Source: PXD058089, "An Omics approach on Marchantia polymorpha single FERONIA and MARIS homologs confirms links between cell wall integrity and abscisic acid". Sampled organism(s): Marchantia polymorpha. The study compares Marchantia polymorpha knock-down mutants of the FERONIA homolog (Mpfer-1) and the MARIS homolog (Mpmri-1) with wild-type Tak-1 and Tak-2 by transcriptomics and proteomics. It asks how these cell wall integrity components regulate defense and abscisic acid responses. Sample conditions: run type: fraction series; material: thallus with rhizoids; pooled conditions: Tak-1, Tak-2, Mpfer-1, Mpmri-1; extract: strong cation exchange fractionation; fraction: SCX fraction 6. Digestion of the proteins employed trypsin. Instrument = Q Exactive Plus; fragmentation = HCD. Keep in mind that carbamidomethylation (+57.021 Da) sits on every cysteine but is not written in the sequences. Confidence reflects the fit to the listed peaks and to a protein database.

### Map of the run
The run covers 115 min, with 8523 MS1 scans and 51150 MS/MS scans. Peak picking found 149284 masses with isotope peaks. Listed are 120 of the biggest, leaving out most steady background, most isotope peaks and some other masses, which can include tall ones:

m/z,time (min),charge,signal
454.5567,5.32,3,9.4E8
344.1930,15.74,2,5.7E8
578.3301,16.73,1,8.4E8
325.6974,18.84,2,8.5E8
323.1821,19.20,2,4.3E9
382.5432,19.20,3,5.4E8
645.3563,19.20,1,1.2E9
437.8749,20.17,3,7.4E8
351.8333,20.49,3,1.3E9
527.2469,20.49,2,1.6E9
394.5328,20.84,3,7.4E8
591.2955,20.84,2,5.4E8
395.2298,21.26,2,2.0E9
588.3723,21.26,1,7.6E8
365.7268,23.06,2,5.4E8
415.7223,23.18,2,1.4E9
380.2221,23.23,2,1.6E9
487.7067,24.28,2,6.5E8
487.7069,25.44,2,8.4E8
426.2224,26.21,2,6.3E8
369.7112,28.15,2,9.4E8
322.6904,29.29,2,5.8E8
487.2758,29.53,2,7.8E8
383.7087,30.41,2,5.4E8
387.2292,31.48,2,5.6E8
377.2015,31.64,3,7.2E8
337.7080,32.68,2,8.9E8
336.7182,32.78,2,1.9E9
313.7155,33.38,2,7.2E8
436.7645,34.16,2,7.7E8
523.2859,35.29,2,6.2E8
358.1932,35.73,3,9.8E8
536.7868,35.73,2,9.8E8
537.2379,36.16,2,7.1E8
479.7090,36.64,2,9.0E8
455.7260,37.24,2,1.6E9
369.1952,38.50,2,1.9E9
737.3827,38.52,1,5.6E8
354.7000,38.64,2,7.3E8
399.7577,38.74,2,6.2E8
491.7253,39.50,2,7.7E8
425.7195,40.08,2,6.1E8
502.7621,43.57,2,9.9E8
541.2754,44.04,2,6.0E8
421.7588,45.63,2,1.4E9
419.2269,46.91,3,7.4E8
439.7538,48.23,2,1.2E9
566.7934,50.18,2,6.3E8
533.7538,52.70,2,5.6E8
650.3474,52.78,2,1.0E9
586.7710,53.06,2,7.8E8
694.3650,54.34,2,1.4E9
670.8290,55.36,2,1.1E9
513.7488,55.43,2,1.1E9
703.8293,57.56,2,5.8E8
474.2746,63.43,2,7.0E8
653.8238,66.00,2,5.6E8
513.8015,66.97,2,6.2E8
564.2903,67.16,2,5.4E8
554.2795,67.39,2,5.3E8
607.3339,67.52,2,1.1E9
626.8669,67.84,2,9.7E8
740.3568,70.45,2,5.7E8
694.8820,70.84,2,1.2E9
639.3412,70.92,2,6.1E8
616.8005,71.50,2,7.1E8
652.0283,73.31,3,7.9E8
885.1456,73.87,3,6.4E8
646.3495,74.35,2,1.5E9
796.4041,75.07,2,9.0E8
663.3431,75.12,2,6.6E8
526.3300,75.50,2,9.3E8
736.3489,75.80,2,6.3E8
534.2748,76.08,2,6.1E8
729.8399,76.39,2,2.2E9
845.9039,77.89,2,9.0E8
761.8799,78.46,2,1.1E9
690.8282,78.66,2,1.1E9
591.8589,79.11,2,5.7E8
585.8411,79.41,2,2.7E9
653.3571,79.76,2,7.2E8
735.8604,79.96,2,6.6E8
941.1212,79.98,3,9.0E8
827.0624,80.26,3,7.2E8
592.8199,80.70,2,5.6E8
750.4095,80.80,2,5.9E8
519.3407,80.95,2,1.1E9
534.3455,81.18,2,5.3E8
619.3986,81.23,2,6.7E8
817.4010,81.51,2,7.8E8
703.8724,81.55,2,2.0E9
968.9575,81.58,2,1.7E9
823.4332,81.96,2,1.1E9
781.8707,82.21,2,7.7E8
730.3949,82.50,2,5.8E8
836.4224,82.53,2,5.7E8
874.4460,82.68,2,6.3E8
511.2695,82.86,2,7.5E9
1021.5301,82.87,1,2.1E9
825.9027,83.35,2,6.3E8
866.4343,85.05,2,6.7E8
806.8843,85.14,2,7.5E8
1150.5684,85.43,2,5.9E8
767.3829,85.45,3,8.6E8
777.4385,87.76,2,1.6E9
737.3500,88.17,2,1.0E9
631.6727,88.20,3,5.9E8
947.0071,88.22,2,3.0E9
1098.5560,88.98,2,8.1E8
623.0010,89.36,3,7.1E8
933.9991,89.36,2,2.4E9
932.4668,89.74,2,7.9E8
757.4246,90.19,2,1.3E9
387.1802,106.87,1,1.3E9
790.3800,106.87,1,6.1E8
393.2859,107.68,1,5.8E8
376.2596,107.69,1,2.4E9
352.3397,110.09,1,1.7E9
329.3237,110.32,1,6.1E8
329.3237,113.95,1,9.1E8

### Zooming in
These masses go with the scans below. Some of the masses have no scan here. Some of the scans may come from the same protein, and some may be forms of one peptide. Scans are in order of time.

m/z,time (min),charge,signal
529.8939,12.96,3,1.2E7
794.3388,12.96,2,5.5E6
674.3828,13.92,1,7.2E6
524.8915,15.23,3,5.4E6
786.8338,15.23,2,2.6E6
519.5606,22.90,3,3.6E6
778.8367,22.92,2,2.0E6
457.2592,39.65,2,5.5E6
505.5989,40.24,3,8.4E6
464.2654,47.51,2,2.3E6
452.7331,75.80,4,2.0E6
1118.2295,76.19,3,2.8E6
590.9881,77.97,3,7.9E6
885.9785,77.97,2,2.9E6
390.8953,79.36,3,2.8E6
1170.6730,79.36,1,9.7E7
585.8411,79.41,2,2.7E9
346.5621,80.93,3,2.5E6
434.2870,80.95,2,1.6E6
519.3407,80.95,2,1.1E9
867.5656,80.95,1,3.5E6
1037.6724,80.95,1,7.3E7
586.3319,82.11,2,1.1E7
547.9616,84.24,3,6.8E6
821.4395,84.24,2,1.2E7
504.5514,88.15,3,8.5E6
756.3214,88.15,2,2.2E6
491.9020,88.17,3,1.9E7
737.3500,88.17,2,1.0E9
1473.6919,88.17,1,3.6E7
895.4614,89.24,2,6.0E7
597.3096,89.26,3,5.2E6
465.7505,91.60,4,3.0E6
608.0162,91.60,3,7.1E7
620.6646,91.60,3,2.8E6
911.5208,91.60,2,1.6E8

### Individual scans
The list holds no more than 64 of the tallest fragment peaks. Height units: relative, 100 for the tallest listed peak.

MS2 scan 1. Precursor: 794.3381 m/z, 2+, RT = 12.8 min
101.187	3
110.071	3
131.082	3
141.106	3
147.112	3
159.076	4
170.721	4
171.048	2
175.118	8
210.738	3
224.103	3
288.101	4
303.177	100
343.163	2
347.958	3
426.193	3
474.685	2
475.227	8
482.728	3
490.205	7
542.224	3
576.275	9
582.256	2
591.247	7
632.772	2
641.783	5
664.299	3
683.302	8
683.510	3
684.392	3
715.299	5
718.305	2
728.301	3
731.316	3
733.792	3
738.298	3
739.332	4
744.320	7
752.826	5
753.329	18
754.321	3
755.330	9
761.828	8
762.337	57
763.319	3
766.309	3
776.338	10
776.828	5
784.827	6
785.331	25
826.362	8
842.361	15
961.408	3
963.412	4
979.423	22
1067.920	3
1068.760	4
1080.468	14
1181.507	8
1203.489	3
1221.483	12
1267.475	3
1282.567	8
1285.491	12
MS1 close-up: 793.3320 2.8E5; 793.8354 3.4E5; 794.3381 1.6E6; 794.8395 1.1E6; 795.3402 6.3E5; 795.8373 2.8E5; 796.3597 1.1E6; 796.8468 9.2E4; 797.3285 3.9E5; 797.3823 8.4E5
ID: no peptide assigned

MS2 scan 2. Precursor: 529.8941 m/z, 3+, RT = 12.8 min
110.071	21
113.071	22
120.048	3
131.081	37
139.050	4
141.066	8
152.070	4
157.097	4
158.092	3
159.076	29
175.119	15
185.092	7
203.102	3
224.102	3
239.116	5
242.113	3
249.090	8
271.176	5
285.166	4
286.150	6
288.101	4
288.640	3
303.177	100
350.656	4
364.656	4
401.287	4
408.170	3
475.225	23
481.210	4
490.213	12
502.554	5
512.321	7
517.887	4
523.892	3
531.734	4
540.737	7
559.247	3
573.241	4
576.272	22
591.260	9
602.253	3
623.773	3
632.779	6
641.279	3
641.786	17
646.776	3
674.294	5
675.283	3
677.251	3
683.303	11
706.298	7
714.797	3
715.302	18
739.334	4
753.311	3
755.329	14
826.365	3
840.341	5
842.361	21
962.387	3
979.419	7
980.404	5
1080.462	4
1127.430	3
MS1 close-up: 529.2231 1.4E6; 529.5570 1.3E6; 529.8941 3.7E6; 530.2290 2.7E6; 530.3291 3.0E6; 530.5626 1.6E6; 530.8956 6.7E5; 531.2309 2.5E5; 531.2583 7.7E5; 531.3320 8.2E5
ID: GTM[+15.9949]TTTH[+15.9949]SYTGDQR [60%]
From: Glyceraldehyde-3-phosphate dehydrogenase (AXG93_4577s1050, A0A176W4W7), if the peptide is right
Assignments: H immonium at 110.071; a2+ at 131.081; b2-H2O+ at 141.066; y1-NH3+ at 158.092; b2+ at 159.076; y1+ at 175.119; int. TT-H2O at 185.092; int. TT at 203.102; b3-CH4SO+ at 242.113; int. TM[+15.9949] at 249.090; y2-H2O+ at 285.166; y2-NH3+ at 286.150; b3-H2O+ at 288.101; y5++ at 288.640; y2+ at 303.177; y4+ at 475.225; y8-H2O++ at 481.210; y8++ at 490.213; p-H2O+++ at 523.892; y9-H2O++ at 531.734; y9++ at 540.737; y5-NH3+ at 559.247; y5+ at 576.272; y10++ at 591.260; y11-H2O++ at 632.779; y11++ at 641.786; y12-CH4SO++ at 683.303; y12-H2O++ at 706.298; y12++ at 715.302; y6+ at 739.334; y7+ at 826.365; y8-NH3+ at 962.387; y8+ at 979.419; y9+ at 1080.462

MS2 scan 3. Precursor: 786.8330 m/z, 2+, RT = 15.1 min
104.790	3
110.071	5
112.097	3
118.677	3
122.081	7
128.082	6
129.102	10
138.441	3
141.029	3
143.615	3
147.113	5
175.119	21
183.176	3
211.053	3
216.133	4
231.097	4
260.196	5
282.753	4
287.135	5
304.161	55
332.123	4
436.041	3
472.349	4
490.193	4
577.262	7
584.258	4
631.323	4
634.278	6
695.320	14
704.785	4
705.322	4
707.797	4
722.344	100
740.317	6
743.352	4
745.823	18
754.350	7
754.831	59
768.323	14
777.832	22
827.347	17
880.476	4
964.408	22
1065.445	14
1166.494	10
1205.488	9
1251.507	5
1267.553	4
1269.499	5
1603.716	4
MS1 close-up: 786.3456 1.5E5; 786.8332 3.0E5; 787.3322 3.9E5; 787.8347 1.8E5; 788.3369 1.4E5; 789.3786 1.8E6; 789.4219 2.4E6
ID: GTM[+15.9949]TTTHSYTGDQ[+0.9840]R [99%]
From: Glyceraldehyde-3-phosphate dehydrogenase (AXG93_4577s1050, A0A176W4W7)
Assignments: H immonium at 110.071; y1+ at 175.119; y2-NH3+ at 287.135; y2+ at 304.161; b5-H2O+ at 490.193; y5+ at 577.262; y11++ at 634.278; y12++ at 707.797; y6+ at 740.317; p-CH4SO++ at 754.831; p-H2O++ at 777.832; y7+ at 827.347; y8+ at 964.408; y9+ at 1065.445; y10+ at 1166.494; y11+ at 1267.553; b12+ at 1269.499

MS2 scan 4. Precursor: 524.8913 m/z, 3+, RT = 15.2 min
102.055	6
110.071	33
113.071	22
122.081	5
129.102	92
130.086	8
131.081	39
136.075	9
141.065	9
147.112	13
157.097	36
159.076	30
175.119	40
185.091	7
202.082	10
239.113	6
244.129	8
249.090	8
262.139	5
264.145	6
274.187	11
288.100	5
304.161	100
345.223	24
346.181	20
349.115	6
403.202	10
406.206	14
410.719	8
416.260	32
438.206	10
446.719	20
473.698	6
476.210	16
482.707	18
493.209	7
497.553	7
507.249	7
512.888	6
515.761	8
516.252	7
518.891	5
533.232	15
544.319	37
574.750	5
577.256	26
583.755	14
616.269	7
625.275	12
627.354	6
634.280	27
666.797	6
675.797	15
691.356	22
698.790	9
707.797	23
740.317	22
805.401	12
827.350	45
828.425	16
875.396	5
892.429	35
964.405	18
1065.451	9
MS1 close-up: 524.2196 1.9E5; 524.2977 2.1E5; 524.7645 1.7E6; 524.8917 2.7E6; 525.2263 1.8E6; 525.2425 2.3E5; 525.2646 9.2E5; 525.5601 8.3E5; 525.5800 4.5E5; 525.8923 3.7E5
The same neutral mass as scan 3, in a different charge state and at about the same time. Recurring here: that scan's y2+, y5+, y6+, y7+, y8+, y9+, y11++ and y12++.
ID: GTM[+15.9949]TTTHSYTGDQ[+0.9840]R [99%]
From: Glyceraldehyde-3-phosphate dehydrogenase (AXG93_4577s1050, A0A176W4W7)
Assignments: H immonium at 110.071; a2+ at 131.081; Y immonium at 136.075; b2-H2O+ at 141.065; b2+ at 159.076; y1+ at 175.119; int. TH at 239.113; int. TM[+15.9949] at 249.090; b3-H2O+ at 288.100; y2+ at 304.161; y8-H2O++ at 473.698; y4+ at 476.210; y8++ at 482.707; p-H2O+++ at 518.891; y9++ at 533.232; y10-H2O++ at 574.750; y5+ at 577.256; y10++ at 583.755; y11-H2O++ at 625.275; y11++ at 634.280; y12-CH4SO++ at 675.797; y12-H2O++ at 698.790; y12++ at 707.797; y6+ at 740.317; y7+ at 827.350; y8+ at 964.405; y9+ at 1065.451

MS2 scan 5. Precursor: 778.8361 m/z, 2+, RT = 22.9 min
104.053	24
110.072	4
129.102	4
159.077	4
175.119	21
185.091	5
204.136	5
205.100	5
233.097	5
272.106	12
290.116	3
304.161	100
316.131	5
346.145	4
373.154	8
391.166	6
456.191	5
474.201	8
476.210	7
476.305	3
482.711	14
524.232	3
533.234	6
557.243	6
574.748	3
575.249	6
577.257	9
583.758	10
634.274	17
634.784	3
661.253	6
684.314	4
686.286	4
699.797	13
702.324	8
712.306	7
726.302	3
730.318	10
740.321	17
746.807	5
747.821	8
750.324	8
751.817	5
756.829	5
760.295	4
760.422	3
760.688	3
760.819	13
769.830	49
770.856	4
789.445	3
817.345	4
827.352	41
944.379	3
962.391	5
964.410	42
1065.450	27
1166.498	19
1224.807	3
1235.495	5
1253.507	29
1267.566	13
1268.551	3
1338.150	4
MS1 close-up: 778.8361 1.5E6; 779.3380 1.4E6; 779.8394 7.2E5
Compared with scan 3, this peptide measures about 15.99 Da lighter. The peaks in common include scan 3's y5+, y6+, y7+, y8+, y9+, y10+, y11+ and y11++. Moved by the same mass, divided by the ion's charge: that scan's b12+ to 1253.507, y12++ to 699.797.
ID: GTMTTTHSYTGDQ[+0.9840]R [99%]
From: Glyceraldehyde-3-phosphate dehydrogenase (AXG93_4577s1050, A0A176W4W7)
Assignments: M immonium at 104.053; H immonium at 110.072; b2+ at 159.077; y1+ at 175.119; int. TM-CO at 205.100; int. TM at 233.097; b3-H2O+ at 272.106; b3+ at 290.116; y2+ at 304.161; b4-H2O+ at 373.154; b4+ at 391.166; b5-H2O+ at 474.201; y4+ at 476.210; y8++ at 482.711; y9-H2O++ at 524.232; y9++ at 533.234; y10-H2O++ at 574.748; b6-H2O+ at 575.249; y5+ at 577.257; y10++ at 583.758; y11++ at 634.274; y12++ at 699.797; a7+ at 702.324; b7-H2O+ at 712.306; b7+ at 730.318; y6+ at 740.321; y13++ at 750.324; p-H2O++ at 769.830; b8+ at 817.345; y7+ at 827.352; b9-H2O+ at 962.391; y8+ at 964.410; y9+ at 1065.450; y10+ at 1166.498; b12-H2O+ at 1235.495; b12+ at 1253.507; y11+ at 1267.566

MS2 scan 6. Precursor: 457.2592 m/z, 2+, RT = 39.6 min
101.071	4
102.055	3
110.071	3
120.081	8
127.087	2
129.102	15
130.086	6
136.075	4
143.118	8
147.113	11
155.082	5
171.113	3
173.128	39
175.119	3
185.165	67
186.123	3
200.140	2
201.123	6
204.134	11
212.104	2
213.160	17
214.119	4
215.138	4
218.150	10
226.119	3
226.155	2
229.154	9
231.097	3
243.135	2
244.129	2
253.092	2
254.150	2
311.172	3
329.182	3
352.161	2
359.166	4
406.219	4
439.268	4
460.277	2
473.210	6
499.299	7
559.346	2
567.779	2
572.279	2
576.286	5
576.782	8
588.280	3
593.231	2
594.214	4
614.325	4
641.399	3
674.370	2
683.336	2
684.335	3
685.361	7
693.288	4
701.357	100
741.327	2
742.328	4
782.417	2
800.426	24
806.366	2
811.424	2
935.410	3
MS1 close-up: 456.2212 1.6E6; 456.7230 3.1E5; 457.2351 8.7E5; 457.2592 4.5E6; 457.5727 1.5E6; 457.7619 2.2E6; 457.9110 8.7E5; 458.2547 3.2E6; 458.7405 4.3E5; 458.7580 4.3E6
ID: IVSDRNPL [99%]
From: Glyceraldehyde-3-phosphate dehydrogenase (AXG93_4577s1050, A0A176W4W7)
Assignments: a2+ at 185.165; int. NP at 212.104; b2+ at 213.160; y2+ at 229.154; int. SDR at 359.166; int. SDRN at 473.210; y4+ at 499.299; y5+ at 614.325; y6-NH3+ at 684.335; b6+ at 685.361; y6+ at 701.357; b7+ at 782.417; y7+ at 800.426

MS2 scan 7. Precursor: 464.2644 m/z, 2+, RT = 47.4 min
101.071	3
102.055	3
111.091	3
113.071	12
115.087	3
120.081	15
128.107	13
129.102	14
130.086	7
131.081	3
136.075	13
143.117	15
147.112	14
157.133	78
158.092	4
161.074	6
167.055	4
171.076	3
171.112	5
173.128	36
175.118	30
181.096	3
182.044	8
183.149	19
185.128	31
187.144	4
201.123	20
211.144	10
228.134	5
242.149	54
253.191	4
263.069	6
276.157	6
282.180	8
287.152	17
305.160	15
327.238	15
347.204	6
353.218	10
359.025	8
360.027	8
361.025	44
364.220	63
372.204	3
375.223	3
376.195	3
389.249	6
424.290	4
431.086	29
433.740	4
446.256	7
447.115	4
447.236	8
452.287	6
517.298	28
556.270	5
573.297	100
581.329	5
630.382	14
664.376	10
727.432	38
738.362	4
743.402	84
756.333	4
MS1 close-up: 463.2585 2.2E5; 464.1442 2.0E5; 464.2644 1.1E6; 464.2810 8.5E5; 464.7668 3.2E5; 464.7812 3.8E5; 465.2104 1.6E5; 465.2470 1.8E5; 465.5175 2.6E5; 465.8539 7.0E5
ID: AIGLPETAR [98%]
From: LNS2/PITP domain-containing protein (AXG93_4139s1030, A0A176VPL7)
Assignments: E immonium at 102.055; int. IG-CO at 143.117; a2+ at 157.133; y1-NH3+ at 158.092; int. IG at 171.112; y1+ at 175.118; int. LP-CO at 183.149; b2+ at 185.128; int. LP at 211.144; b3+ at 242.149; y5++ at 287.152; y3+ at 347.204; y7++ at 372.204; a5+ at 424.290; b5+ at 452.287; y5-NH3+ at 556.270; y5+ at 573.297; b6+ at 581.329; y7+ at 743.402
Probably co-isolated: VTPLAAVEK [z=2] - y1+ at 147.112; b2+ at 201.123; y2+ at 276.157; y3+ at 375.223; y4+ at 446.256; y5+ at 517.298; y6+ at 630.382; y7+ at 727.432

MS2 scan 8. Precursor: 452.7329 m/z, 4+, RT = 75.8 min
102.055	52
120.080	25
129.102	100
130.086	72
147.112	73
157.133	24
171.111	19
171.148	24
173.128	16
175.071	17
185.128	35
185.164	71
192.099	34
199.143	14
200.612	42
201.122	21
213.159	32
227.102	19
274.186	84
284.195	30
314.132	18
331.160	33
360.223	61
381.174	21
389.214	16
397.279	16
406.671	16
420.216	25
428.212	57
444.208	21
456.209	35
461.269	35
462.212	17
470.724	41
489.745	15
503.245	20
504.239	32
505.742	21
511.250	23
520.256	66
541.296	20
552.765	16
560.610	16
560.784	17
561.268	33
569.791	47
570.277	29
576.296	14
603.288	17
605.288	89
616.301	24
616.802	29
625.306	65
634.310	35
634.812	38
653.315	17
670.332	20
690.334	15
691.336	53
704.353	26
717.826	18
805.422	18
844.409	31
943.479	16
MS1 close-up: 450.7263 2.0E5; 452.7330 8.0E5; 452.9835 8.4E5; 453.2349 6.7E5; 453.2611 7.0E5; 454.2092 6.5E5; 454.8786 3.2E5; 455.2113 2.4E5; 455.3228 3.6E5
ID: unassigned

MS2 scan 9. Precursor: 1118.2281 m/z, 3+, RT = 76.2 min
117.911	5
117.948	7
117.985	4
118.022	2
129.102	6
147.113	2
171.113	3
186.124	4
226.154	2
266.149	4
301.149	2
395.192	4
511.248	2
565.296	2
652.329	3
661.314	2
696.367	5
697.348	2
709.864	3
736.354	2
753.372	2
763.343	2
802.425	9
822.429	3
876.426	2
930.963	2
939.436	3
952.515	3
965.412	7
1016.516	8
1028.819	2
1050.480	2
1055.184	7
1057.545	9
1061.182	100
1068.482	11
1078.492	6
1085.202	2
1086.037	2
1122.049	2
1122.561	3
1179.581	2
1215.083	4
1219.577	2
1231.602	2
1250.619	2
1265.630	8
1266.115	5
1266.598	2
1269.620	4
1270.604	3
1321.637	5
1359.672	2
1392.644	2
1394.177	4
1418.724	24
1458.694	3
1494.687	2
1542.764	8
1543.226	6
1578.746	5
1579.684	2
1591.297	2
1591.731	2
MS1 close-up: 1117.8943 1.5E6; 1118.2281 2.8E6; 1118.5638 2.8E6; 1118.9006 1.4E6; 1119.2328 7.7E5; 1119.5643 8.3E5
ID: VAPPAEGSITGEEPGVAADGKPAAGTLTATTSGGWK via the M+1 peak [90%]
From: LNS2/PITP domain-containing protein (AXG93_4139s1030, A0A176VPL7)
Assignments: y1-H2O+ at 129.102; y1+ at 147.113; b2+ at 171.113; int. APP at 266.149; int. DGK at 301.149; y8-H2O++ at 395.192; int. PGVAAD at 511.248; b6+ at 565.296; y14-H2O++ at 652.329; y15++ at 709.864; y7+ at 736.354; y17++ at 802.425; b9+ at 822.429; y20++ at 930.963; y23++ at 1057.545; y34+++ at 1061.182; y24++ at 1122.049; y11+ at 1122.561; y12+ at 1179.581; y26++ at 1215.083; y13+ at 1250.619; y27++ at 1265.630; b15+ at 1392.644; y30++ at 1394.177; y15+ at 1418.724; y31++ at 1458.694; y33++ at 1542.764; y34++ at 1591.297

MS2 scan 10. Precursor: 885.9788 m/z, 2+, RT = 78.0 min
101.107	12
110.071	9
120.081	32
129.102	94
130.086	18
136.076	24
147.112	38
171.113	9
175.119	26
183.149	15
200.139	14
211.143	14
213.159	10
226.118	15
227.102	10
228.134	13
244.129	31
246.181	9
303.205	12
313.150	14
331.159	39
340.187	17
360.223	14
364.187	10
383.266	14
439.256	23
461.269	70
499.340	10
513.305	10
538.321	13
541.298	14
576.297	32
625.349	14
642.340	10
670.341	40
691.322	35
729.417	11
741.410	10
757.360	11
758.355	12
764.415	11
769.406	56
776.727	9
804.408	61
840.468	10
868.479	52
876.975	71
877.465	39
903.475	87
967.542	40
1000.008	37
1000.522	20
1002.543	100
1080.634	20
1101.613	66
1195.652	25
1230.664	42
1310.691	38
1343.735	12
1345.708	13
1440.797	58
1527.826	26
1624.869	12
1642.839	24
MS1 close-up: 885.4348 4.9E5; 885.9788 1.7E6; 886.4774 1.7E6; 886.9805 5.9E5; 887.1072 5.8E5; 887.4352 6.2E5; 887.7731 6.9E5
ID: KDSPLEVVVIN[+0.9840]DTGGVK [99%]
From: Glyceraldehyde-3-phosphate dehydrogenase (AXG93_4577s1050, A0A176W4W7)
Assignments: a1+ at 101.107; y1-H2O+ at 129.102; y1-NH3+ at 130.086; y1+ at 147.112; int. PL-CO at 183.149; int. PL at 211.143; int. VI at 213.159; b2-H2O+ at 226.118; b2-NH3+ at 227.102; b2+ at 244.129; y2+ at 246.181; y3+ at 303.205; b3-H2O+ at 313.150; b3+ at 331.159; int. PLE at 340.187; y4+ at 360.223; int. PLEV at 439.256; y5+ at 461.269; a5+ at 513.305; int. PLEVV at 538.321; b5+ at 541.298; y6+ at 576.297; a6+ at 642.340; b6+ at 670.341; y7+ at 691.322; a7+ at 741.410; y15++ at 764.415; b7+ at 769.406; y8+ at 804.408; b8+ at 868.479; p-H2O++ at 876.975; p-NH3++ at 877.465; y9+ at 903.475; b9+ at 967.542; y10+ at 1002.543; b10+ at 1080.634; y11+ at 1101.613; b11+ at 1195.652; y12+ at 1230.664; b12+ at 1310.691; y13+ at 1343.735; y14+ at 1440.797; y15+ at 1527.826; y16+ at 1642.839

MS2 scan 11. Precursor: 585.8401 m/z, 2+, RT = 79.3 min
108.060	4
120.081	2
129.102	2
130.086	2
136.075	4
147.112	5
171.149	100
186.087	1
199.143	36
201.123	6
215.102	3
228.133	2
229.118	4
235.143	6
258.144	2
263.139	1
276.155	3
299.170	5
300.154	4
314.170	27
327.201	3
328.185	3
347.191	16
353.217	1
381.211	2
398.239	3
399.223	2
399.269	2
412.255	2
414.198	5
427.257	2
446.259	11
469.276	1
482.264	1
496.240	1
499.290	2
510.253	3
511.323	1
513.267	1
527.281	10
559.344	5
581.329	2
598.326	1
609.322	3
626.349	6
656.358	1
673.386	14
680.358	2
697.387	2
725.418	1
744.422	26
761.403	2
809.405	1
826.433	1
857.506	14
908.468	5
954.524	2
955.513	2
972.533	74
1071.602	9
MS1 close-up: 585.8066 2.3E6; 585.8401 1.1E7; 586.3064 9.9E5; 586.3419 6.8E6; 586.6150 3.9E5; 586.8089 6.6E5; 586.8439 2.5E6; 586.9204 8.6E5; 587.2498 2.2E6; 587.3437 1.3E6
ID: VVDLANLVAEK [99%]
From: Glyceraldehyde-3-phosphate dehydrogenase (AXG93_4577s1050, A0A176W4W7)
Assignments: y1-H2O+ at 129.102; y1-NH3+ at 130.086; y1+ at 147.112; a2+ at 171.149; int. AN at 186.087; b2+ at 199.143; int. DL-CO at 201.123; int. VD at 215.102; int. NL at 228.133; int. DL at 229.118; y2-H2O+ at 258.144; y2+ at 276.155; int. LAN at 299.170; int. DLA at 300.154; b3+ at 314.170; int. NLV at 327.201; int. VDL at 328.185; y3+ at 347.191; int. ANLV at 398.239; int. VDLA at 399.223; int. LANL at 412.255; int. DLAN at 414.198; b4+ at 427.257; y4+ at 446.259; y5+ at 559.344; y6-NH3+ at 656.358; y6+ at 673.386; b7+ at 725.418; y7+ at 744.422; y8+ at 857.506; y9-H2O+ at 954.524; y9-NH3+ at 955.513; y9+ at 972.533; y10+ at 1071.602

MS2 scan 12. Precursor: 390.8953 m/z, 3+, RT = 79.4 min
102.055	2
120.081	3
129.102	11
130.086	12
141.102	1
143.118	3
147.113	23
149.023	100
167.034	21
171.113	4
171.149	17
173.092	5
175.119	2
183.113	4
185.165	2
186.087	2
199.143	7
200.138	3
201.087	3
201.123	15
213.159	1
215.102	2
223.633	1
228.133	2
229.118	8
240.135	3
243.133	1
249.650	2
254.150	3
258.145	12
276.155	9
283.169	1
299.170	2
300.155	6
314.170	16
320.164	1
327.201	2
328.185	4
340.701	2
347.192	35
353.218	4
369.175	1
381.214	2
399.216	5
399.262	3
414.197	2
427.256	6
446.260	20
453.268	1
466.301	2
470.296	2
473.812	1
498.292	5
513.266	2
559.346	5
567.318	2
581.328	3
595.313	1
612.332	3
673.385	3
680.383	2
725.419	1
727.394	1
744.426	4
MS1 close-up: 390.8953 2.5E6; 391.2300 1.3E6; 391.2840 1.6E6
The same neutral mass as scan 11, in a different charge state and at about the same time. Shared peaks include that scan's b7+, y1+, y2+, y3+, y4+, y5+, y6+ and y7+.
ID: VVDLANLVAEK [99%]
From: Glyceraldehyde-3-phosphate dehydrogenase (AXG93_4577s1050, A0A176W4W7)
Assignments: E immonium at 102.055; y1-H2O+ at 129.102; y1-NH3+ at 130.086; int. VA-CO at 143.118; y1+ at 147.113; int. VA at 171.113; a2+ at 171.149; int. AE-CO at 173.092; int. LV-CO at 185.165; int. AN at 186.087; b2+ at 199.143; int. NL-CO at 200.138; int. AE at 201.087; int. DL-CO at 201.123; int. LV at 213.159; int. VD at 215.102; y4++ at 223.633; int. NL at 228.133; int. DL at 229.118; y2-H2O+ at 258.145; y2+ at 276.155; int. LAN at 299.170; int. DLA at 300.155; b3+ at 314.170; int. NLV at 327.201; int. VDL at 328.185; y3+ at 347.192; a4+ at 399.262; int. DLAN at 414.197; b4+ at 427.256; y4+ at 446.260; a5+ at 470.296; b5+ at 498.292; y5+ at 559.346; b6-NH3+ at 595.313; b6+ at 612.332; y6+ at 673.385; b7+ at 725.419; y7-NH3+ at 727.394; y7+ at 744.426

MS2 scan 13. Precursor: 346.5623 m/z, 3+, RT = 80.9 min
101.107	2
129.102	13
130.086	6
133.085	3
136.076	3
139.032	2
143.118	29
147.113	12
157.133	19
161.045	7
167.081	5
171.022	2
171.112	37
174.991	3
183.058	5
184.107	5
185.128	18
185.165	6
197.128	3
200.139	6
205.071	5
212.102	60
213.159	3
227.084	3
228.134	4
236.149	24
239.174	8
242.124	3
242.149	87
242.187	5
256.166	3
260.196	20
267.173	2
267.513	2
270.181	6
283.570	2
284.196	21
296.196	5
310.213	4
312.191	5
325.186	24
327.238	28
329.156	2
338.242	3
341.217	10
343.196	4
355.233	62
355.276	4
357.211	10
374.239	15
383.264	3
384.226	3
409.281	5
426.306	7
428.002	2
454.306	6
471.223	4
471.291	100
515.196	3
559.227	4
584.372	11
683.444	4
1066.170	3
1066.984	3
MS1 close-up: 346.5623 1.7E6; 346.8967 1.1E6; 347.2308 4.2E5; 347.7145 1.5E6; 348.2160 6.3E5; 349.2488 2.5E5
ID: AVALVLPNLK [99%]
From: Glyceraldehyde-3-phosphate dehydrogenase (AXG93_4577s1050, A0A176W4W7)
Assignments: K immonium at 101.107; y1-H2O+ at 129.102; y1-NH3+ at 130.086; a2+ at 143.118; y1+ at 147.113; int. AL-CO at 157.133; b2+ at 171.112; int. PN-CO at 184.107; int. AL at 185.128; int. LV-CO at 185.165; int. NL-CO at 200.139; int. PN at 212.102; int. LV at 213.159; int. NL at 228.134; y4++ at 236.149; b3+ at 242.149; y2-H2O+ at 242.187; y2+ at 260.196; int. VAL at 284.196; int. VLP at 310.213; int. LPN at 325.186; a4+ at 327.238; b4+ at 355.233; y3-NH3+ at 357.211; y3+ at 374.239; int. VALV at 383.264; a5+ at 426.306; b5+ at 454.306; y4+ at 471.291; y5+ at 584.372; y6+ at 683.444

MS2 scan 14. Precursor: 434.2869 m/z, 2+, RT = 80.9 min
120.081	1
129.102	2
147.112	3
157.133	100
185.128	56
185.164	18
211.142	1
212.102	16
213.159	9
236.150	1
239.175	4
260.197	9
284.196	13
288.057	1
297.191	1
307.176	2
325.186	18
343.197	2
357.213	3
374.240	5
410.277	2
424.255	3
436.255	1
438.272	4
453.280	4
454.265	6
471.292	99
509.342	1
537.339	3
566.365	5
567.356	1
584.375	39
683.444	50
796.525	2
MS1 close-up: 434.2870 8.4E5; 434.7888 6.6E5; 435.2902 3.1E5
Against scan 13, this peptide measures about 170.11 Da lighter. The two peak together, so the shorter may have broken off the longer in the ion source. Shared peaks include that scan's y1+, y2+, y3+, y4+, y4++, y5+ and y6+. Shifted by that mass: scan 13's b4+ to 185.128 (b2+ here), b5+ to 284.196 (b3+ here).
ID: ALVLPNLK [99%]
From: Glyceraldehyde-3-phosphate dehydrogenase (AXG93_4577s1050, A0A176W4W7)
Assignments: y1-H2O+ at 129.102; y1+ at 147.112; a2+ at 157.133; b2+ at 185.128; int. LV-CO at 185.164; int. LP at 211.142; int. PN at 212.102; int. LV at 213.159; y4++ at 236.150; y2+ at 260.197; b3+ at 284.196; int. LPN at 325.186; y3-NH3+ at 357.213; y3+ at 374.240; int. VLPN at 424.255; int. LPNL at 438.272; y4-H2O+ at 453.280; y4-NH3+ at 454.265; y4+ at 471.292; y5+ at 584.375; y6+ at 683.444; y7+ at 796.525

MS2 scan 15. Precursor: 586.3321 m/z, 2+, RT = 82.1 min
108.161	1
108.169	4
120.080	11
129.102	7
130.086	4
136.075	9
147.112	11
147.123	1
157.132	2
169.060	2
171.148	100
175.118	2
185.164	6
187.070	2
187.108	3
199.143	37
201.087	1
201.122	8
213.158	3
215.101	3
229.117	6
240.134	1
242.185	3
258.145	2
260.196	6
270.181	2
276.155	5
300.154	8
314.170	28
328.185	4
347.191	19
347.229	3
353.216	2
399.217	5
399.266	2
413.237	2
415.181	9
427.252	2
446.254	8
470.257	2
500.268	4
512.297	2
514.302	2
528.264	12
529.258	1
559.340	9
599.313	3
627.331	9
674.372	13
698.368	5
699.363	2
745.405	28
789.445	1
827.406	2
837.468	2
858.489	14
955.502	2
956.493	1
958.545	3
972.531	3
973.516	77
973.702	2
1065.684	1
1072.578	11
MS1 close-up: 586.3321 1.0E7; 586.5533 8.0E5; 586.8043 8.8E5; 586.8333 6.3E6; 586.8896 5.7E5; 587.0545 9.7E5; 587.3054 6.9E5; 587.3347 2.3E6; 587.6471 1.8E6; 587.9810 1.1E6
Against scan 11, this peptide measures about 0.98 Da heavier. Recurring here: that scan's b2+, b3+, b4+, y1+, y2+, y3+, y4+ and y5+. Shifted by that mass: that scan's y6+ to 674.372, y7+ to 745.405, y8+ to 858.489, y9+ to 973.516, y10+ to 1072.578.
ID: VVDLAN[+0.9840]LVAEK [99%]
From: Glyceraldehyde-3-phosphate dehydrogenase (AXG93_4577s1050, A0A176W4W7)
Assignments: y1-H2O+ at 129.102; y1-NH3+ at 130.086; y1+ at 147.112; a2+ at 171.148; int. LV-CO at 185.164; int. AN[+0.9840] at 187.070; int. VD-CO at 187.108; b2+ at 199.143; int. AE at 201.087; int. DL-CO at 201.122; int. LV at 213.158; int. VD at 215.101; int. DL at 229.117; y2-H2O+ at 258.145; y2+ at 276.155; int. DLA at 300.154; b3+ at 314.170; int. VDL at 328.185; y3+ at 347.191; int. LAN[+0.9840]L at 413.237; int. DLAN[+0.9840] at 415.181; b4+ at 427.252; y4+ at 446.254; y5+ at 559.340; y6+ at 674.372; y7+ at 745.405; y8+ at 858.489; y9-H2O+ at 955.502; y9-NH3+ at 956.493; y9+ at 973.516; y10+ at 1072.578

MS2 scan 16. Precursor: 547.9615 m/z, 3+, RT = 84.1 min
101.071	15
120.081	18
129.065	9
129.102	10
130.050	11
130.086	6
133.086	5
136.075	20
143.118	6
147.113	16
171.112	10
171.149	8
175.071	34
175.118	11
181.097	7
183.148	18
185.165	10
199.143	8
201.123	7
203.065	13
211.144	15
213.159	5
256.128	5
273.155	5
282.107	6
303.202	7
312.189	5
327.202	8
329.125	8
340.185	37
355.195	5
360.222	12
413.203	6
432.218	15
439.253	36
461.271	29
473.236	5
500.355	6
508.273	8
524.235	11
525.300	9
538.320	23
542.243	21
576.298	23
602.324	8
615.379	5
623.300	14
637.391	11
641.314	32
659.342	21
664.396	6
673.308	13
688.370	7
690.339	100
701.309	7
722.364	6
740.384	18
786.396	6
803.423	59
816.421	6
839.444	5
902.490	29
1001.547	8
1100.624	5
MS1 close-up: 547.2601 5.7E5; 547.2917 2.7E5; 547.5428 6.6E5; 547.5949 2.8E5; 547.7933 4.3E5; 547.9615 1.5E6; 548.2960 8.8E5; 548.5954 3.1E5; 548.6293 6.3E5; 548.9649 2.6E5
Compared with scan 10, this peptide measures about 129.08 Da lighter. The peaks in common include that scan's y1+, y3+, y4+, y5+ and y6+.
ID: DSPLEVVVINDTGGVK [99%]
From: Glyceraldehyde-3-phosphate dehydrogenase (AXG93_4577s1050, A0A176W4W7)
Assignments: y1-H2O+ at 129.102; y1-NH3+ at 130.086; y1+ at 147.113; int. VV-CO at 171.149; a2+ at 175.071; int. PL-CO at 183.148; int. VI-CO at 185.165; int. VV at 199.143; b2+ at 203.065; int. PL at 211.144; int. VI at 213.159; b3-H2O+ at 282.107; y3+ at 303.202; int. VIN at 327.202; int. PLE at 340.185; y4+ at 360.222; b4+ at 413.203; int. PLEV at 439.253; y5+ at 461.271; b5-H2O+ at 524.235; int. PLEVV at 538.320; b5+ at 542.243; y6+ at 576.298; b6-H2O+ at 623.300; int. PLEVVV at 637.391; b6+ at 641.314; y7-NH3+ at 673.308; y7+ at 690.339; b7-H2O+ at 722.364; b7+ at 740.384; y8-NH3+ at 786.396; y8+ at 803.423; b8+ at 839.444; y9+ at 902.490; y10+ at 1001.547; y11+ at 1100.624

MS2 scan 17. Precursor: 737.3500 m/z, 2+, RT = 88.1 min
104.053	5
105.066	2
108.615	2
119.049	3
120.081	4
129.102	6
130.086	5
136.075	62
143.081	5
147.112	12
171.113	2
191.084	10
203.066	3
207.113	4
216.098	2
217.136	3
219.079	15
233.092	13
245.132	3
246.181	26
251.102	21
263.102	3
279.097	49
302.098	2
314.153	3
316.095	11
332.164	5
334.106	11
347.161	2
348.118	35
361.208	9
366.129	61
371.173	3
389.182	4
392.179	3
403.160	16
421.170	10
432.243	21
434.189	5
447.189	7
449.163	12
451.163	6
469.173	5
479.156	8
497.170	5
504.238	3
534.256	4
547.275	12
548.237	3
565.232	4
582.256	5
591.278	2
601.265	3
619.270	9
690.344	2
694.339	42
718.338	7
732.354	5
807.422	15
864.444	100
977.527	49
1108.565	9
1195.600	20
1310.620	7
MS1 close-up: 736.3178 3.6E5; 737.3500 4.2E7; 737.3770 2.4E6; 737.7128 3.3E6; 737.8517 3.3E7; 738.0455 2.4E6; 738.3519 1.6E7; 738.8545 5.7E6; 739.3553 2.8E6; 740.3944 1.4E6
ID: YDSMLGIFDADVK [99%]
From: Glyceraldehyde-3-phosphate dehydrogenase (AXG93_4577s1050, A0A176W4W7)
Assignments: M immonium at 104.053; F immonium at 120.081; y1-H2O+ at 129.102; y1-NH3+ at 130.086; Y immonium at 136.075; y1+ at 147.112; int. LG at 171.113; int. SM-CO at 191.084; int. DS at 203.066; int. ML-CO at 217.136; int. SM at 219.079; int. ML at 245.132; y2+ at 246.181; a2+ at 251.102; int. FD at 263.102; b2+ at 279.097; int. DAD at 302.098; int. SML-H2O at 314.153; int. DSM-H2O at 316.095; int. SML at 332.164; int. DSM at 334.106; b3-H2O+ at 348.118; y3+ at 361.208; b3+ at 366.129; int. SMLG at 389.182; y4+ at 432.243; int. DSML at 447.189; int. FDAD at 449.163; a4+ at 469.173; b4-H2O+ at 479.156; b4+ at 497.170; y5+ at 547.275; y6+ at 694.339; y7+ at 807.422; y8+ at 864.444; y9+ at 977.527; y10+ at 1108.565; y11+ at 1195.600; y12+ at 1310.620

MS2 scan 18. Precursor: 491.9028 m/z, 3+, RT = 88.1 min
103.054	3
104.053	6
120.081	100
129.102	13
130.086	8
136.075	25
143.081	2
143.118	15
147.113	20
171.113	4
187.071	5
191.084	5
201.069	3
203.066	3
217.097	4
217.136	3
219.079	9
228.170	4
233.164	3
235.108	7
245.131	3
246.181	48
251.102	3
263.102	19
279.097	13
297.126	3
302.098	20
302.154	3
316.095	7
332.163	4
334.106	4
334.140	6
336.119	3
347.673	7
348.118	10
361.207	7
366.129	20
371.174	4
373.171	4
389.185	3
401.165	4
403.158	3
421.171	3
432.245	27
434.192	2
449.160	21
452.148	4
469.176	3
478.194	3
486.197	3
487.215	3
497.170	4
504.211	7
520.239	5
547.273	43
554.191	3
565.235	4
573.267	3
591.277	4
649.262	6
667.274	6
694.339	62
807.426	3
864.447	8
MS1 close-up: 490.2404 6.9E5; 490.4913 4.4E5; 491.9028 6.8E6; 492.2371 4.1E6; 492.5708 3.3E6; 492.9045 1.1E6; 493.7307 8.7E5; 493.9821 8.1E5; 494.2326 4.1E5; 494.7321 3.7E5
Same neutral mass as scan 17, at another charge and at about the same time. The peaks in common include scan 17's y1+, y2+, y3+, y4+, y5+, y6+, y7+ and y8+.
ID: YDSMLGIFDADVK [99%]
From: Glyceraldehyde-3-phosphate dehydrogenase (AXG93_4577s1050, A0A176W4W7)
Assignments: M immonium at 104.053; F immonium at 120.081; y1-H2O+ at 129.102; y1-NH3+ at 130.086; Y immonium at 136.075; int. LG-CO at 143.118; y1+ at 147.113; int. LG at 171.113; int. DA at 187.071; int. SM-CO at 191.084; int. SM-H2O at 201.069; int. DS at 203.066; int. ML-CO at 217.136; int. SM at 219.079; y2-H2O+ at 228.170; int. FD-CO at 235.108; int. ML at 245.131; y2+ at 246.181; a2+ at 251.102; int. FD at 263.102; b2+ at 279.097; int. DAD at 302.098; int. MLG at 302.154; int. DSM-H2O at 316.095; int. SML at 332.163; int. DSM at 334.106; int. FDA at 334.140; y6++ at 347.673; b3-H2O+ at 348.118; y3+ at 361.207; b3+ at 366.129; int. SMLG at 389.185; int. DADV at 401.165; y4+ at 432.245; a4+ at 469.176; b4+ at 497.170; y5+ at 547.273; b6-H2O+ at 649.262; b6+ at 667.274; y6+ at 694.339; y7+ at 807.426; y8+ at 864.447

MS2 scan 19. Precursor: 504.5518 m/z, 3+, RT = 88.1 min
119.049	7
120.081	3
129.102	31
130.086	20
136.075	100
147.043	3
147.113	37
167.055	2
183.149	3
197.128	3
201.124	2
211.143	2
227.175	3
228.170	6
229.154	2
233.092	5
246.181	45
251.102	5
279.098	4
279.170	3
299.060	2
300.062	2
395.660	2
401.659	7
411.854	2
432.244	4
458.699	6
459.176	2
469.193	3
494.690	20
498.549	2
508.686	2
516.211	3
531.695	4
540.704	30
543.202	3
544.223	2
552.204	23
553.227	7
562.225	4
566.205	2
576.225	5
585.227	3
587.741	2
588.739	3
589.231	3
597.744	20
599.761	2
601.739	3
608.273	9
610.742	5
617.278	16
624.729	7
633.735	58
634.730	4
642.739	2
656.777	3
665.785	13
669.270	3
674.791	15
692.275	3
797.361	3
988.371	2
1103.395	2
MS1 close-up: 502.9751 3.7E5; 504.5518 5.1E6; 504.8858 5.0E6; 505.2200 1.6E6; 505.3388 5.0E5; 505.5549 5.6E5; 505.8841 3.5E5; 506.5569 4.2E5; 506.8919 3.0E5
Against scan 18, this peptide measures about 37.95 Da heavier. Recurring here: scan 18's b2+, y1+, y2+ and y4+.
ID: YDSMLGIFDADVK with a calcium ion in place of two protons (+37.947 Da); the site is not settled [90%]
From: Glyceraldehyde-3-phosphate dehydrogenase (AXG93_4577s1050, A0A176W4W7)
Assignments: F immonium at 120.081; y1-H2O+ at 129.102; y1-NH3+ at 130.086; Y immonium at 136.075; y1+ at 147.113; y2-H2O+ at 228.170; y2-NH3+ at 229.154; y2+ at 246.181; a2+ at 251.102; b2+ at 279.098; y11+++ at 411.854; y4+ at 432.244; p-H2O+++ at 498.549; y11-H2O++ at 608.273; y11++ at 617.278; y12-H2O++ at 665.785; y12++ at 674.791

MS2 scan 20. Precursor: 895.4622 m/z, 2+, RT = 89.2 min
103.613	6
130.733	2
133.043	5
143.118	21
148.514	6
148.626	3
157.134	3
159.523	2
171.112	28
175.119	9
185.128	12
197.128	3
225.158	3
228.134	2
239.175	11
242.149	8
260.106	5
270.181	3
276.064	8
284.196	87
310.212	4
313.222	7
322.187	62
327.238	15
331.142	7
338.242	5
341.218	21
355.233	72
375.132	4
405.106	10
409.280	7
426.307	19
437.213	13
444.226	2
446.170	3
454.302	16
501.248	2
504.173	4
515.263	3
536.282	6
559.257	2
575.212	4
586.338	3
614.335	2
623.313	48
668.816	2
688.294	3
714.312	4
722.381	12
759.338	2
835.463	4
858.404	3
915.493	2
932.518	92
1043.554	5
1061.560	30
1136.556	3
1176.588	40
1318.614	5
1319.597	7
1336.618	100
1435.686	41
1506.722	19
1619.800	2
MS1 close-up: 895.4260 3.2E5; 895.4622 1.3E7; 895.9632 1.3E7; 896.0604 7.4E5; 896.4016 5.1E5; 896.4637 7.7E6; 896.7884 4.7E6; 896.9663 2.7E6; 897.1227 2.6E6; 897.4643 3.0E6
ID: GILAVCDEPLVSVDFR [99%]
From: Glyceraldehyde-3-phosphate dehydrogenase (AXG93_4577s1050, A0A176W4W7)
Assignments: C(cam) immonium at 133.043; a2+ at 143.118; int. LA-CO at 157.134; b2+ at 171.112; y1+ at 175.119; int. LA at 185.128; int. VC at 260.106; int. CD at 276.064; b3+ at 284.196; int. PLV at 310.212; y2+ at 322.187; a4+ at 327.238; int. AVC at 331.142; b4+ at 355.233; int. VCD at 375.132; int. CDE at 405.106; a5+ at 426.307; y3+ at 437.213; int. LAVC at 444.226; int. AVCD at 446.170; b5+ at 454.302; int. VCDE at 504.173; y4+ at 536.282; a6+ at 586.338; b6+ at 614.335; y5+ at 623.313; y11++ at 668.816; y6+ at 722.381; y7+ at 835.463; b8+ at 858.404; y8-NH3+ at 915.493; y8+ at 932.518; y9-H2O+ at 1043.554; y9+ at 1061.560; y10+ at 1176.588; y11-H2O+ at 1318.614; y11-NH3+ at 1319.597; y11+ at 1336.618; y12+ at 1435.686; y13+ at 1506.722; y14+ at 1619.800

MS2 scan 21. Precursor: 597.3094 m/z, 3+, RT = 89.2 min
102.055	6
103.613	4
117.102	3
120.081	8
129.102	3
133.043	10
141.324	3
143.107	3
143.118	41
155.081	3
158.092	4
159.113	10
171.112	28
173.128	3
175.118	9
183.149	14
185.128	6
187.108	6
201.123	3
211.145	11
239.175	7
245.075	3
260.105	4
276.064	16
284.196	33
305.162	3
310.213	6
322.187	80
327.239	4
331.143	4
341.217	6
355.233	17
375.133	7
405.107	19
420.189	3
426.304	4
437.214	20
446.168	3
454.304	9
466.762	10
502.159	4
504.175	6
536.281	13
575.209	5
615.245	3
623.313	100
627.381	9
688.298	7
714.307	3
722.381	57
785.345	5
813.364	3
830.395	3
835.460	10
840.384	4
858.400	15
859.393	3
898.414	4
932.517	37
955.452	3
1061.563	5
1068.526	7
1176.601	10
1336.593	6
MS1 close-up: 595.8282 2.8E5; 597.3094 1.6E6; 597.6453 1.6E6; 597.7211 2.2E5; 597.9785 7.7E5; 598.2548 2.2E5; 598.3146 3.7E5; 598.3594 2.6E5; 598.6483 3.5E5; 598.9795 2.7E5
The same neutral mass as scan 20, at another charge and at about the same time. Shared peaks include scan 20's y2+, y3+, y4+, y5+, y6+, y7+, y8+ and y9+.
ID: GILAVCDEPLVSVDFR [99%]
From: Glyceraldehyde-3-phosphate dehydrogenase (AXG93_4577s1050, A0A176W4W7)
Assignments: E immonium at 102.055; F immonium at 120.081; C(cam) immonium at 133.043; a2+ at 143.118; y1-NH3+ at 158.092; int. VS-CO at 159.113; b2+ at 171.112; y1+ at 175.118; int. PL-CO at 183.149; int. LA at 185.128; int. VS at 187.108; int. PL at 211.145; int. DE at 245.075; int. VC at 260.105; int. CD at 276.064; b3+ at 284.196; y2-NH3+ at 305.162; int. PLV at 310.213; y2+ at 322.187; a4+ at 327.239; int. AVC at 331.143; b4+ at 355.233; int. VCD at 375.133; int. CDE at 405.107; y3-NH3+ at 420.189; a5+ at 426.304; y3+ at 437.214; int. AVCD at 446.168; b5+ at 454.304; y8++ at 466.762; int. CDEP at 502.159; int. VCDE at 504.175; y4+ at 536.281; y5+ at 623.313; y6+ at 722.381; y7+ at 835.460; b8-H2O+ at 840.384; b8+ at 858.400; y8+ at 932.517; b9+ at 955.452; y9+ at 1061.563

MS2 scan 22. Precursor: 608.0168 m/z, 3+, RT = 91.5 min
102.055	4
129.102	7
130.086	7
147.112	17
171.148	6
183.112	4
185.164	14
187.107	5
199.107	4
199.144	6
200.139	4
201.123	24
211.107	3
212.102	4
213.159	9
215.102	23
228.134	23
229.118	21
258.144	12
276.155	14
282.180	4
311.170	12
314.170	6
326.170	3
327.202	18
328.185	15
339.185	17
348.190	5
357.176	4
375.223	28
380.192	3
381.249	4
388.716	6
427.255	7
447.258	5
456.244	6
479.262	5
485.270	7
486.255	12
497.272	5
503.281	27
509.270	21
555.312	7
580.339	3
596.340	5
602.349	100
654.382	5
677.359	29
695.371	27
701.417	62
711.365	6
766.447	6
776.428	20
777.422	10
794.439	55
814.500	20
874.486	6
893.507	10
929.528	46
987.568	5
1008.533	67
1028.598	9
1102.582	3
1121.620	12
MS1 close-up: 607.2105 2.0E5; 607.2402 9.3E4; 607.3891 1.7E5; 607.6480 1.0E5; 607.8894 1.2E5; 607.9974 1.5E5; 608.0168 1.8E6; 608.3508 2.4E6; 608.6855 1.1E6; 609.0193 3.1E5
ID: VPTPNVSVVDLVVQVEK [90%]; or VTPPNVSVVDLVVQVEK [5%]
From: Glyceraldehyde-3-phosphate dehydrogenase (AXG93_4577s1050, A0A176W4W7)
Assignments (top candidate): E immonium at 102.055; y1-H2O+ at 129.102; y1-NH3+ at 130.086; y1+ at 147.112; int. VV-CO at 171.148; int. LV-CO at 185.164; int. VS at 187.107; int. PT at 199.107; int. VV at 199.144; int. VQ-CO at 200.139; int. DL-CO at 201.123; int. PN at 212.102; int. LV at 213.159; int. VD at 215.102; int. VQ at 228.134; int. DL at 229.118; y2-H2O+ at 258.144; y2+ at 276.155; int. PNV at 311.170; int. VVD at 314.170; int. VVQ at 327.202; int. VDL at 328.185; int. QVE at 357.176; y3+ at 375.223; int. VVDL at 427.255; int. VQVE at 456.244; y4-H2O+ at 485.270; y4-NH3+ at 486.255; int. PNVSV at 497.272; y4+ at 503.281; b5+ at 509.270; int. PNVSVV at 596.340; y5+ at 602.349; b7-H2O+ at 677.359; b7+ at 695.371; y6+ at 701.417; a8+ at 766.447; b8-H2O+ at 776.428; b8+ at 794.439; y7+ at 814.500; b9+ at 893.507; y8+ at 929.528; b10+ at 1008.533; y9+ at 1028.598; b11+ at 1121.620

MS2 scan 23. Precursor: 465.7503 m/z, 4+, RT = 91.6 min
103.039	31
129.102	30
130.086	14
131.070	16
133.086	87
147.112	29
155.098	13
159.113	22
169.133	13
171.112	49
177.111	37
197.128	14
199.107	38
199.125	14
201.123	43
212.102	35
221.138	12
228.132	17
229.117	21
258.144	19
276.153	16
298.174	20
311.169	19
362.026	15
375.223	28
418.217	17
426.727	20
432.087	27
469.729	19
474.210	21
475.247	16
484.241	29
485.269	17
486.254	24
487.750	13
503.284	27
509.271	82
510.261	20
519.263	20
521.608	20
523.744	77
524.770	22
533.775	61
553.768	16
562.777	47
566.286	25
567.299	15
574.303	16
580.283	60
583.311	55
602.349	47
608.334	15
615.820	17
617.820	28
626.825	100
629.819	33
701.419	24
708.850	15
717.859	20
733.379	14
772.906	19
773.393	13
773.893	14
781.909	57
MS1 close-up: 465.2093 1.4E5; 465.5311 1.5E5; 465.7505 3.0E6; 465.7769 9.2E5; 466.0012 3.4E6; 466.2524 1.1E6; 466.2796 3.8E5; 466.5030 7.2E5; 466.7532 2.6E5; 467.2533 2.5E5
Relative to scan 22, this peptide measures about 37.94 Da heavier. Recurring here: scan 22's b5+, y1+, y2+, y3+, y4+, y5+ and y6+.
ID: VPTPNVSVVDLVVQVEK, carrying a calcium ion in place of two protons (+37.947 Da) at an undetermined site [90%]
From: Glyceraldehyde-3-phosphate dehydrogenase (AXG93_4577s1050, A0A176W4W7)
Assignments: y1-H2O+ at 129.102; y1-NH3+ at 130.086; y1+ at 147.112; a2+ at 169.133; int. PT-CO at 171.112; b2+ at 197.128; int. PT at 199.107; int. VE-CO at 201.123; int. PN at 212.102; int. VQ at 228.132; int. VE at 229.117; y2-H2O+ at 258.144; y2+ at 276.153; b3+ at 298.174; int. PNV at 311.169; y3+ at 375.223; y8++ at 484.241; y4-H2O+ at 485.269; y4-NH3+ at 486.254; y4+ at 503.284; b5+ at 509.271; y9-H2O++ at 524.770; y9++ at 533.775; y10-H2O++ at 574.303; y10++ at 583.311; y5+ at 602.349; b6+ at 608.334; y11-H2O++ at 617.820; y11++ at 626.825; y6+ at 701.419; y13++ at 733.379; y14-H2O++ at 772.906; y14-NH3++ at 773.393; y14-NH3++ isotope at 773.893; y14++ at 781.909

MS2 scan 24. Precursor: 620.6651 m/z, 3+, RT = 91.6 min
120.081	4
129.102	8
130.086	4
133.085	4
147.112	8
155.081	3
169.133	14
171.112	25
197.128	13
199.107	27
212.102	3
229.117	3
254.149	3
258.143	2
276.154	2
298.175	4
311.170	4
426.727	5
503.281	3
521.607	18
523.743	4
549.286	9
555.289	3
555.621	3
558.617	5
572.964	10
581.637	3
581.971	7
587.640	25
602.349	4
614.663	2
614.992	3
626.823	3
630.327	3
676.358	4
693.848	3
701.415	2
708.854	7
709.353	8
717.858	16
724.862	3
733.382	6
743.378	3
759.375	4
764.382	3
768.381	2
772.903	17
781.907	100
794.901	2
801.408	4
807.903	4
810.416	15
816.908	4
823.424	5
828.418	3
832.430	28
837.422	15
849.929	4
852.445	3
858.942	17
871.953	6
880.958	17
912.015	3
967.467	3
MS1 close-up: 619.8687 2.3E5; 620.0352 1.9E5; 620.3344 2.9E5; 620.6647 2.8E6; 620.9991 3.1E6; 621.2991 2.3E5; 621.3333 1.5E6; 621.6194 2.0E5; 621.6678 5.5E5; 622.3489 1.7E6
The same neutral mass and time as scan 23, whose b3+, y2+, y4+, y5+, y6+, y11++, y13++ and y14++ are here too. So it is probably the same peptide, although on its own this scan gives no match.
ID: unassigned

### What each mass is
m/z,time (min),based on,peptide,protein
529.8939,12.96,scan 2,GTM[+15.9949]TTTH[+15.9949]SYTGDQR (uncertain),"Glyceraldehyde-3-phosphate dehydrogenase (A0A176W4W7), if the peptide is right"
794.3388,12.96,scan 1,unknown,-
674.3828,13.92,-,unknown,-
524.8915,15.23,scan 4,GTM[+15.9949]TTTHSYTGDQ[+0.9840]R,Glyceraldehyde-3-phosphate dehydrogenase (A0A176W4W7)
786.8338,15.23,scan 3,GTM[+15.9949]TTTHSYTGDQ[+0.9840]R,Glyceraldehyde-3-phosphate dehydrogenase (A0A176W4W7)
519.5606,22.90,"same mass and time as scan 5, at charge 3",GTMTTTHSYTGDQ[+0.9840]R,Glyceraldehyde-3-phosphate dehydrogenase (A0A176W4W7)
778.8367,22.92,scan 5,GTMTTTHSYTGDQ[+0.9840]R,Glyceraldehyde-3-phosphate dehydrogenase (A0A176W4W7)
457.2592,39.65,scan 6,IVSDRNPL,Glyceraldehyde-3-phosphate dehydrogenase (A0A176W4W7)
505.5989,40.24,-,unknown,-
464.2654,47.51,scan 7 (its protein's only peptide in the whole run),AIGLPETAR,LNS2/PITP domain-containing protein (A0A176VPL7) (rests on one peptide)
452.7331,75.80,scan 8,unknown,-
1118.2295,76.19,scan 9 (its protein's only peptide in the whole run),VAPPAEGSITGEEPGVAADGKPAAGTLTATTSGGWK via the M+1 peak,LNS2/PITP domain-containing protein (A0A176VPL7) (rests on one peptide)
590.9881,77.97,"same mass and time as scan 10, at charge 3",KDSPLEVVVIN[+0.9840]DTGGVK,Glyceraldehyde-3-phosphate dehydrogenase (A0A176W4W7)
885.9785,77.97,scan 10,KDSPLEVVVIN[+0.9840]DTGGVK,Glyceraldehyde-3-phosphate dehydrogenase (A0A176W4W7)
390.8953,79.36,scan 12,VVDLANLVAEK,Glyceraldehyde-3-phosphate dehydrogenase (A0A176W4W7)
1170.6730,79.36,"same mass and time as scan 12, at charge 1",VVDLANLVAEK,Glyceraldehyde-3-phosphate dehydrogenase (A0A176W4W7)
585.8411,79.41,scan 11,VVDLANLVAEK,Glyceraldehyde-3-phosphate dehydrogenase (A0A176W4W7)
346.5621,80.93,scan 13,AVALVLPNLK,Glyceraldehyde-3-phosphate dehydrogenase (A0A176W4W7)
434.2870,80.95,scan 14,ALVLPNLK,Glyceraldehyde-3-phosphate dehydrogenase (A0A176W4W7)
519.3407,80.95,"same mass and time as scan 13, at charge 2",AVALVLPNLK,Glyceraldehyde-3-phosphate dehydrogenase (A0A176W4W7)
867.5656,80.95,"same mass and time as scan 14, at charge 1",ALVLPNLK,Glyceraldehyde-3-phosphate dehydrogenase (A0A176W4W7)
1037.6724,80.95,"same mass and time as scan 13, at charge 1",AVALVLPNLK,Glyceraldehyde-3-phosphate dehydrogenase (A0A176W4W7)
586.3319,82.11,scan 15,VVDLAN[+0.9840]LVAEK,Glyceraldehyde-3-phosphate dehydrogenase (A0A176W4W7)
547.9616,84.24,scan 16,DSPLEVVVINDTGGVK,Glyceraldehyde-3-phosphate dehydrogenase (A0A176W4W7)
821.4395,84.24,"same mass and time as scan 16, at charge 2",DSPLEVVVINDTGGVK,Glyceraldehyde-3-phosphate dehydrogenase (A0A176W4W7)
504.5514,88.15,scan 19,YDSMLGIFDADVK with a calcium ion in place of two protons (+37.947 Da); the site is not settled,Glyceraldehyde-3-phosphate dehydrogenase (A0A176W4W7)
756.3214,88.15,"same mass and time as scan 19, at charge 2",YDSMLGIFDADVK with a calcium ion in place of two protons (+37.947 Da) (unlocalised),Glyceraldehyde-3-phosphate dehydrogenase (A0A176W4W7)
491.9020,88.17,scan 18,YDSMLGIFDADVK,Glyceraldehyde-3-phosphate dehydrogenase (A0A176W4W7)
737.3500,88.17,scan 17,YDSMLGIFDADVK,Glyceraldehyde-3-phosphate dehydrogenase (A0A176W4W7)
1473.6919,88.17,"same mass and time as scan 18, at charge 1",YDSMLGIFDADVK,Glyceraldehyde-3-phosphate dehydrogenase (A0A176W4W7)
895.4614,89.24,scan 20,GILAVCDEPLVSVDFR,Glyceraldehyde-3-phosphate dehydrogenase (A0A176W4W7)
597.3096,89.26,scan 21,GILAVCDEPLVSVDFR,Glyceraldehyde-3-phosphate dehydrogenase (A0A176W4W7)
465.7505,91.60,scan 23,VPTPNVSVVDLVVQVEK with a calcium ion in place of two protons (+37.947 Da); the site is not settled,Glyceraldehyde-3-phosphate dehydrogenase (A0A176W4W7)
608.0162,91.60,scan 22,VPTPNVSVVDLVVQVEK,Glyceraldehyde-3-phosphate dehydrogenase (A0A176W4W7)
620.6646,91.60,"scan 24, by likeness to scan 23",VPTPNVSVVDLVVQVEK with a calcium ion in place of two protons (+37.947 Da) (unlocalised),Glyceraldehyde-3-phosphate dehydrogenase (A0A176W4W7)
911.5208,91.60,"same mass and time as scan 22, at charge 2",VPTPNVSVVDLVVQVEK,Glyceraldehyde-3-phosphate dehydrogenase (A0A176W4W7)

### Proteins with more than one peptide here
- Scans 3, 4, 5, 6, 10, 11, 12, 13, 14, 15, 16, 17, 18, 19, 20, 21, 22 and 23: 10 peptides of Glyceraldehyde-3-phosphate dehydrogenase (AXG93_4577s1050, A0A176W4W7). These scans cover residues 91-107, 115-127, 143-150, 241-254, 283-292, 302-318, 339-354 and 391-401 of its 405 residues. Scan 2 may belong here too.
- Scans 7 and 9: 2 peptides of LNS2/PITP domain-containing protein (AXG93_4139s1030, A0A176VPL7). These scans cover residues 463-471 and 588-623 of its 1371 residues.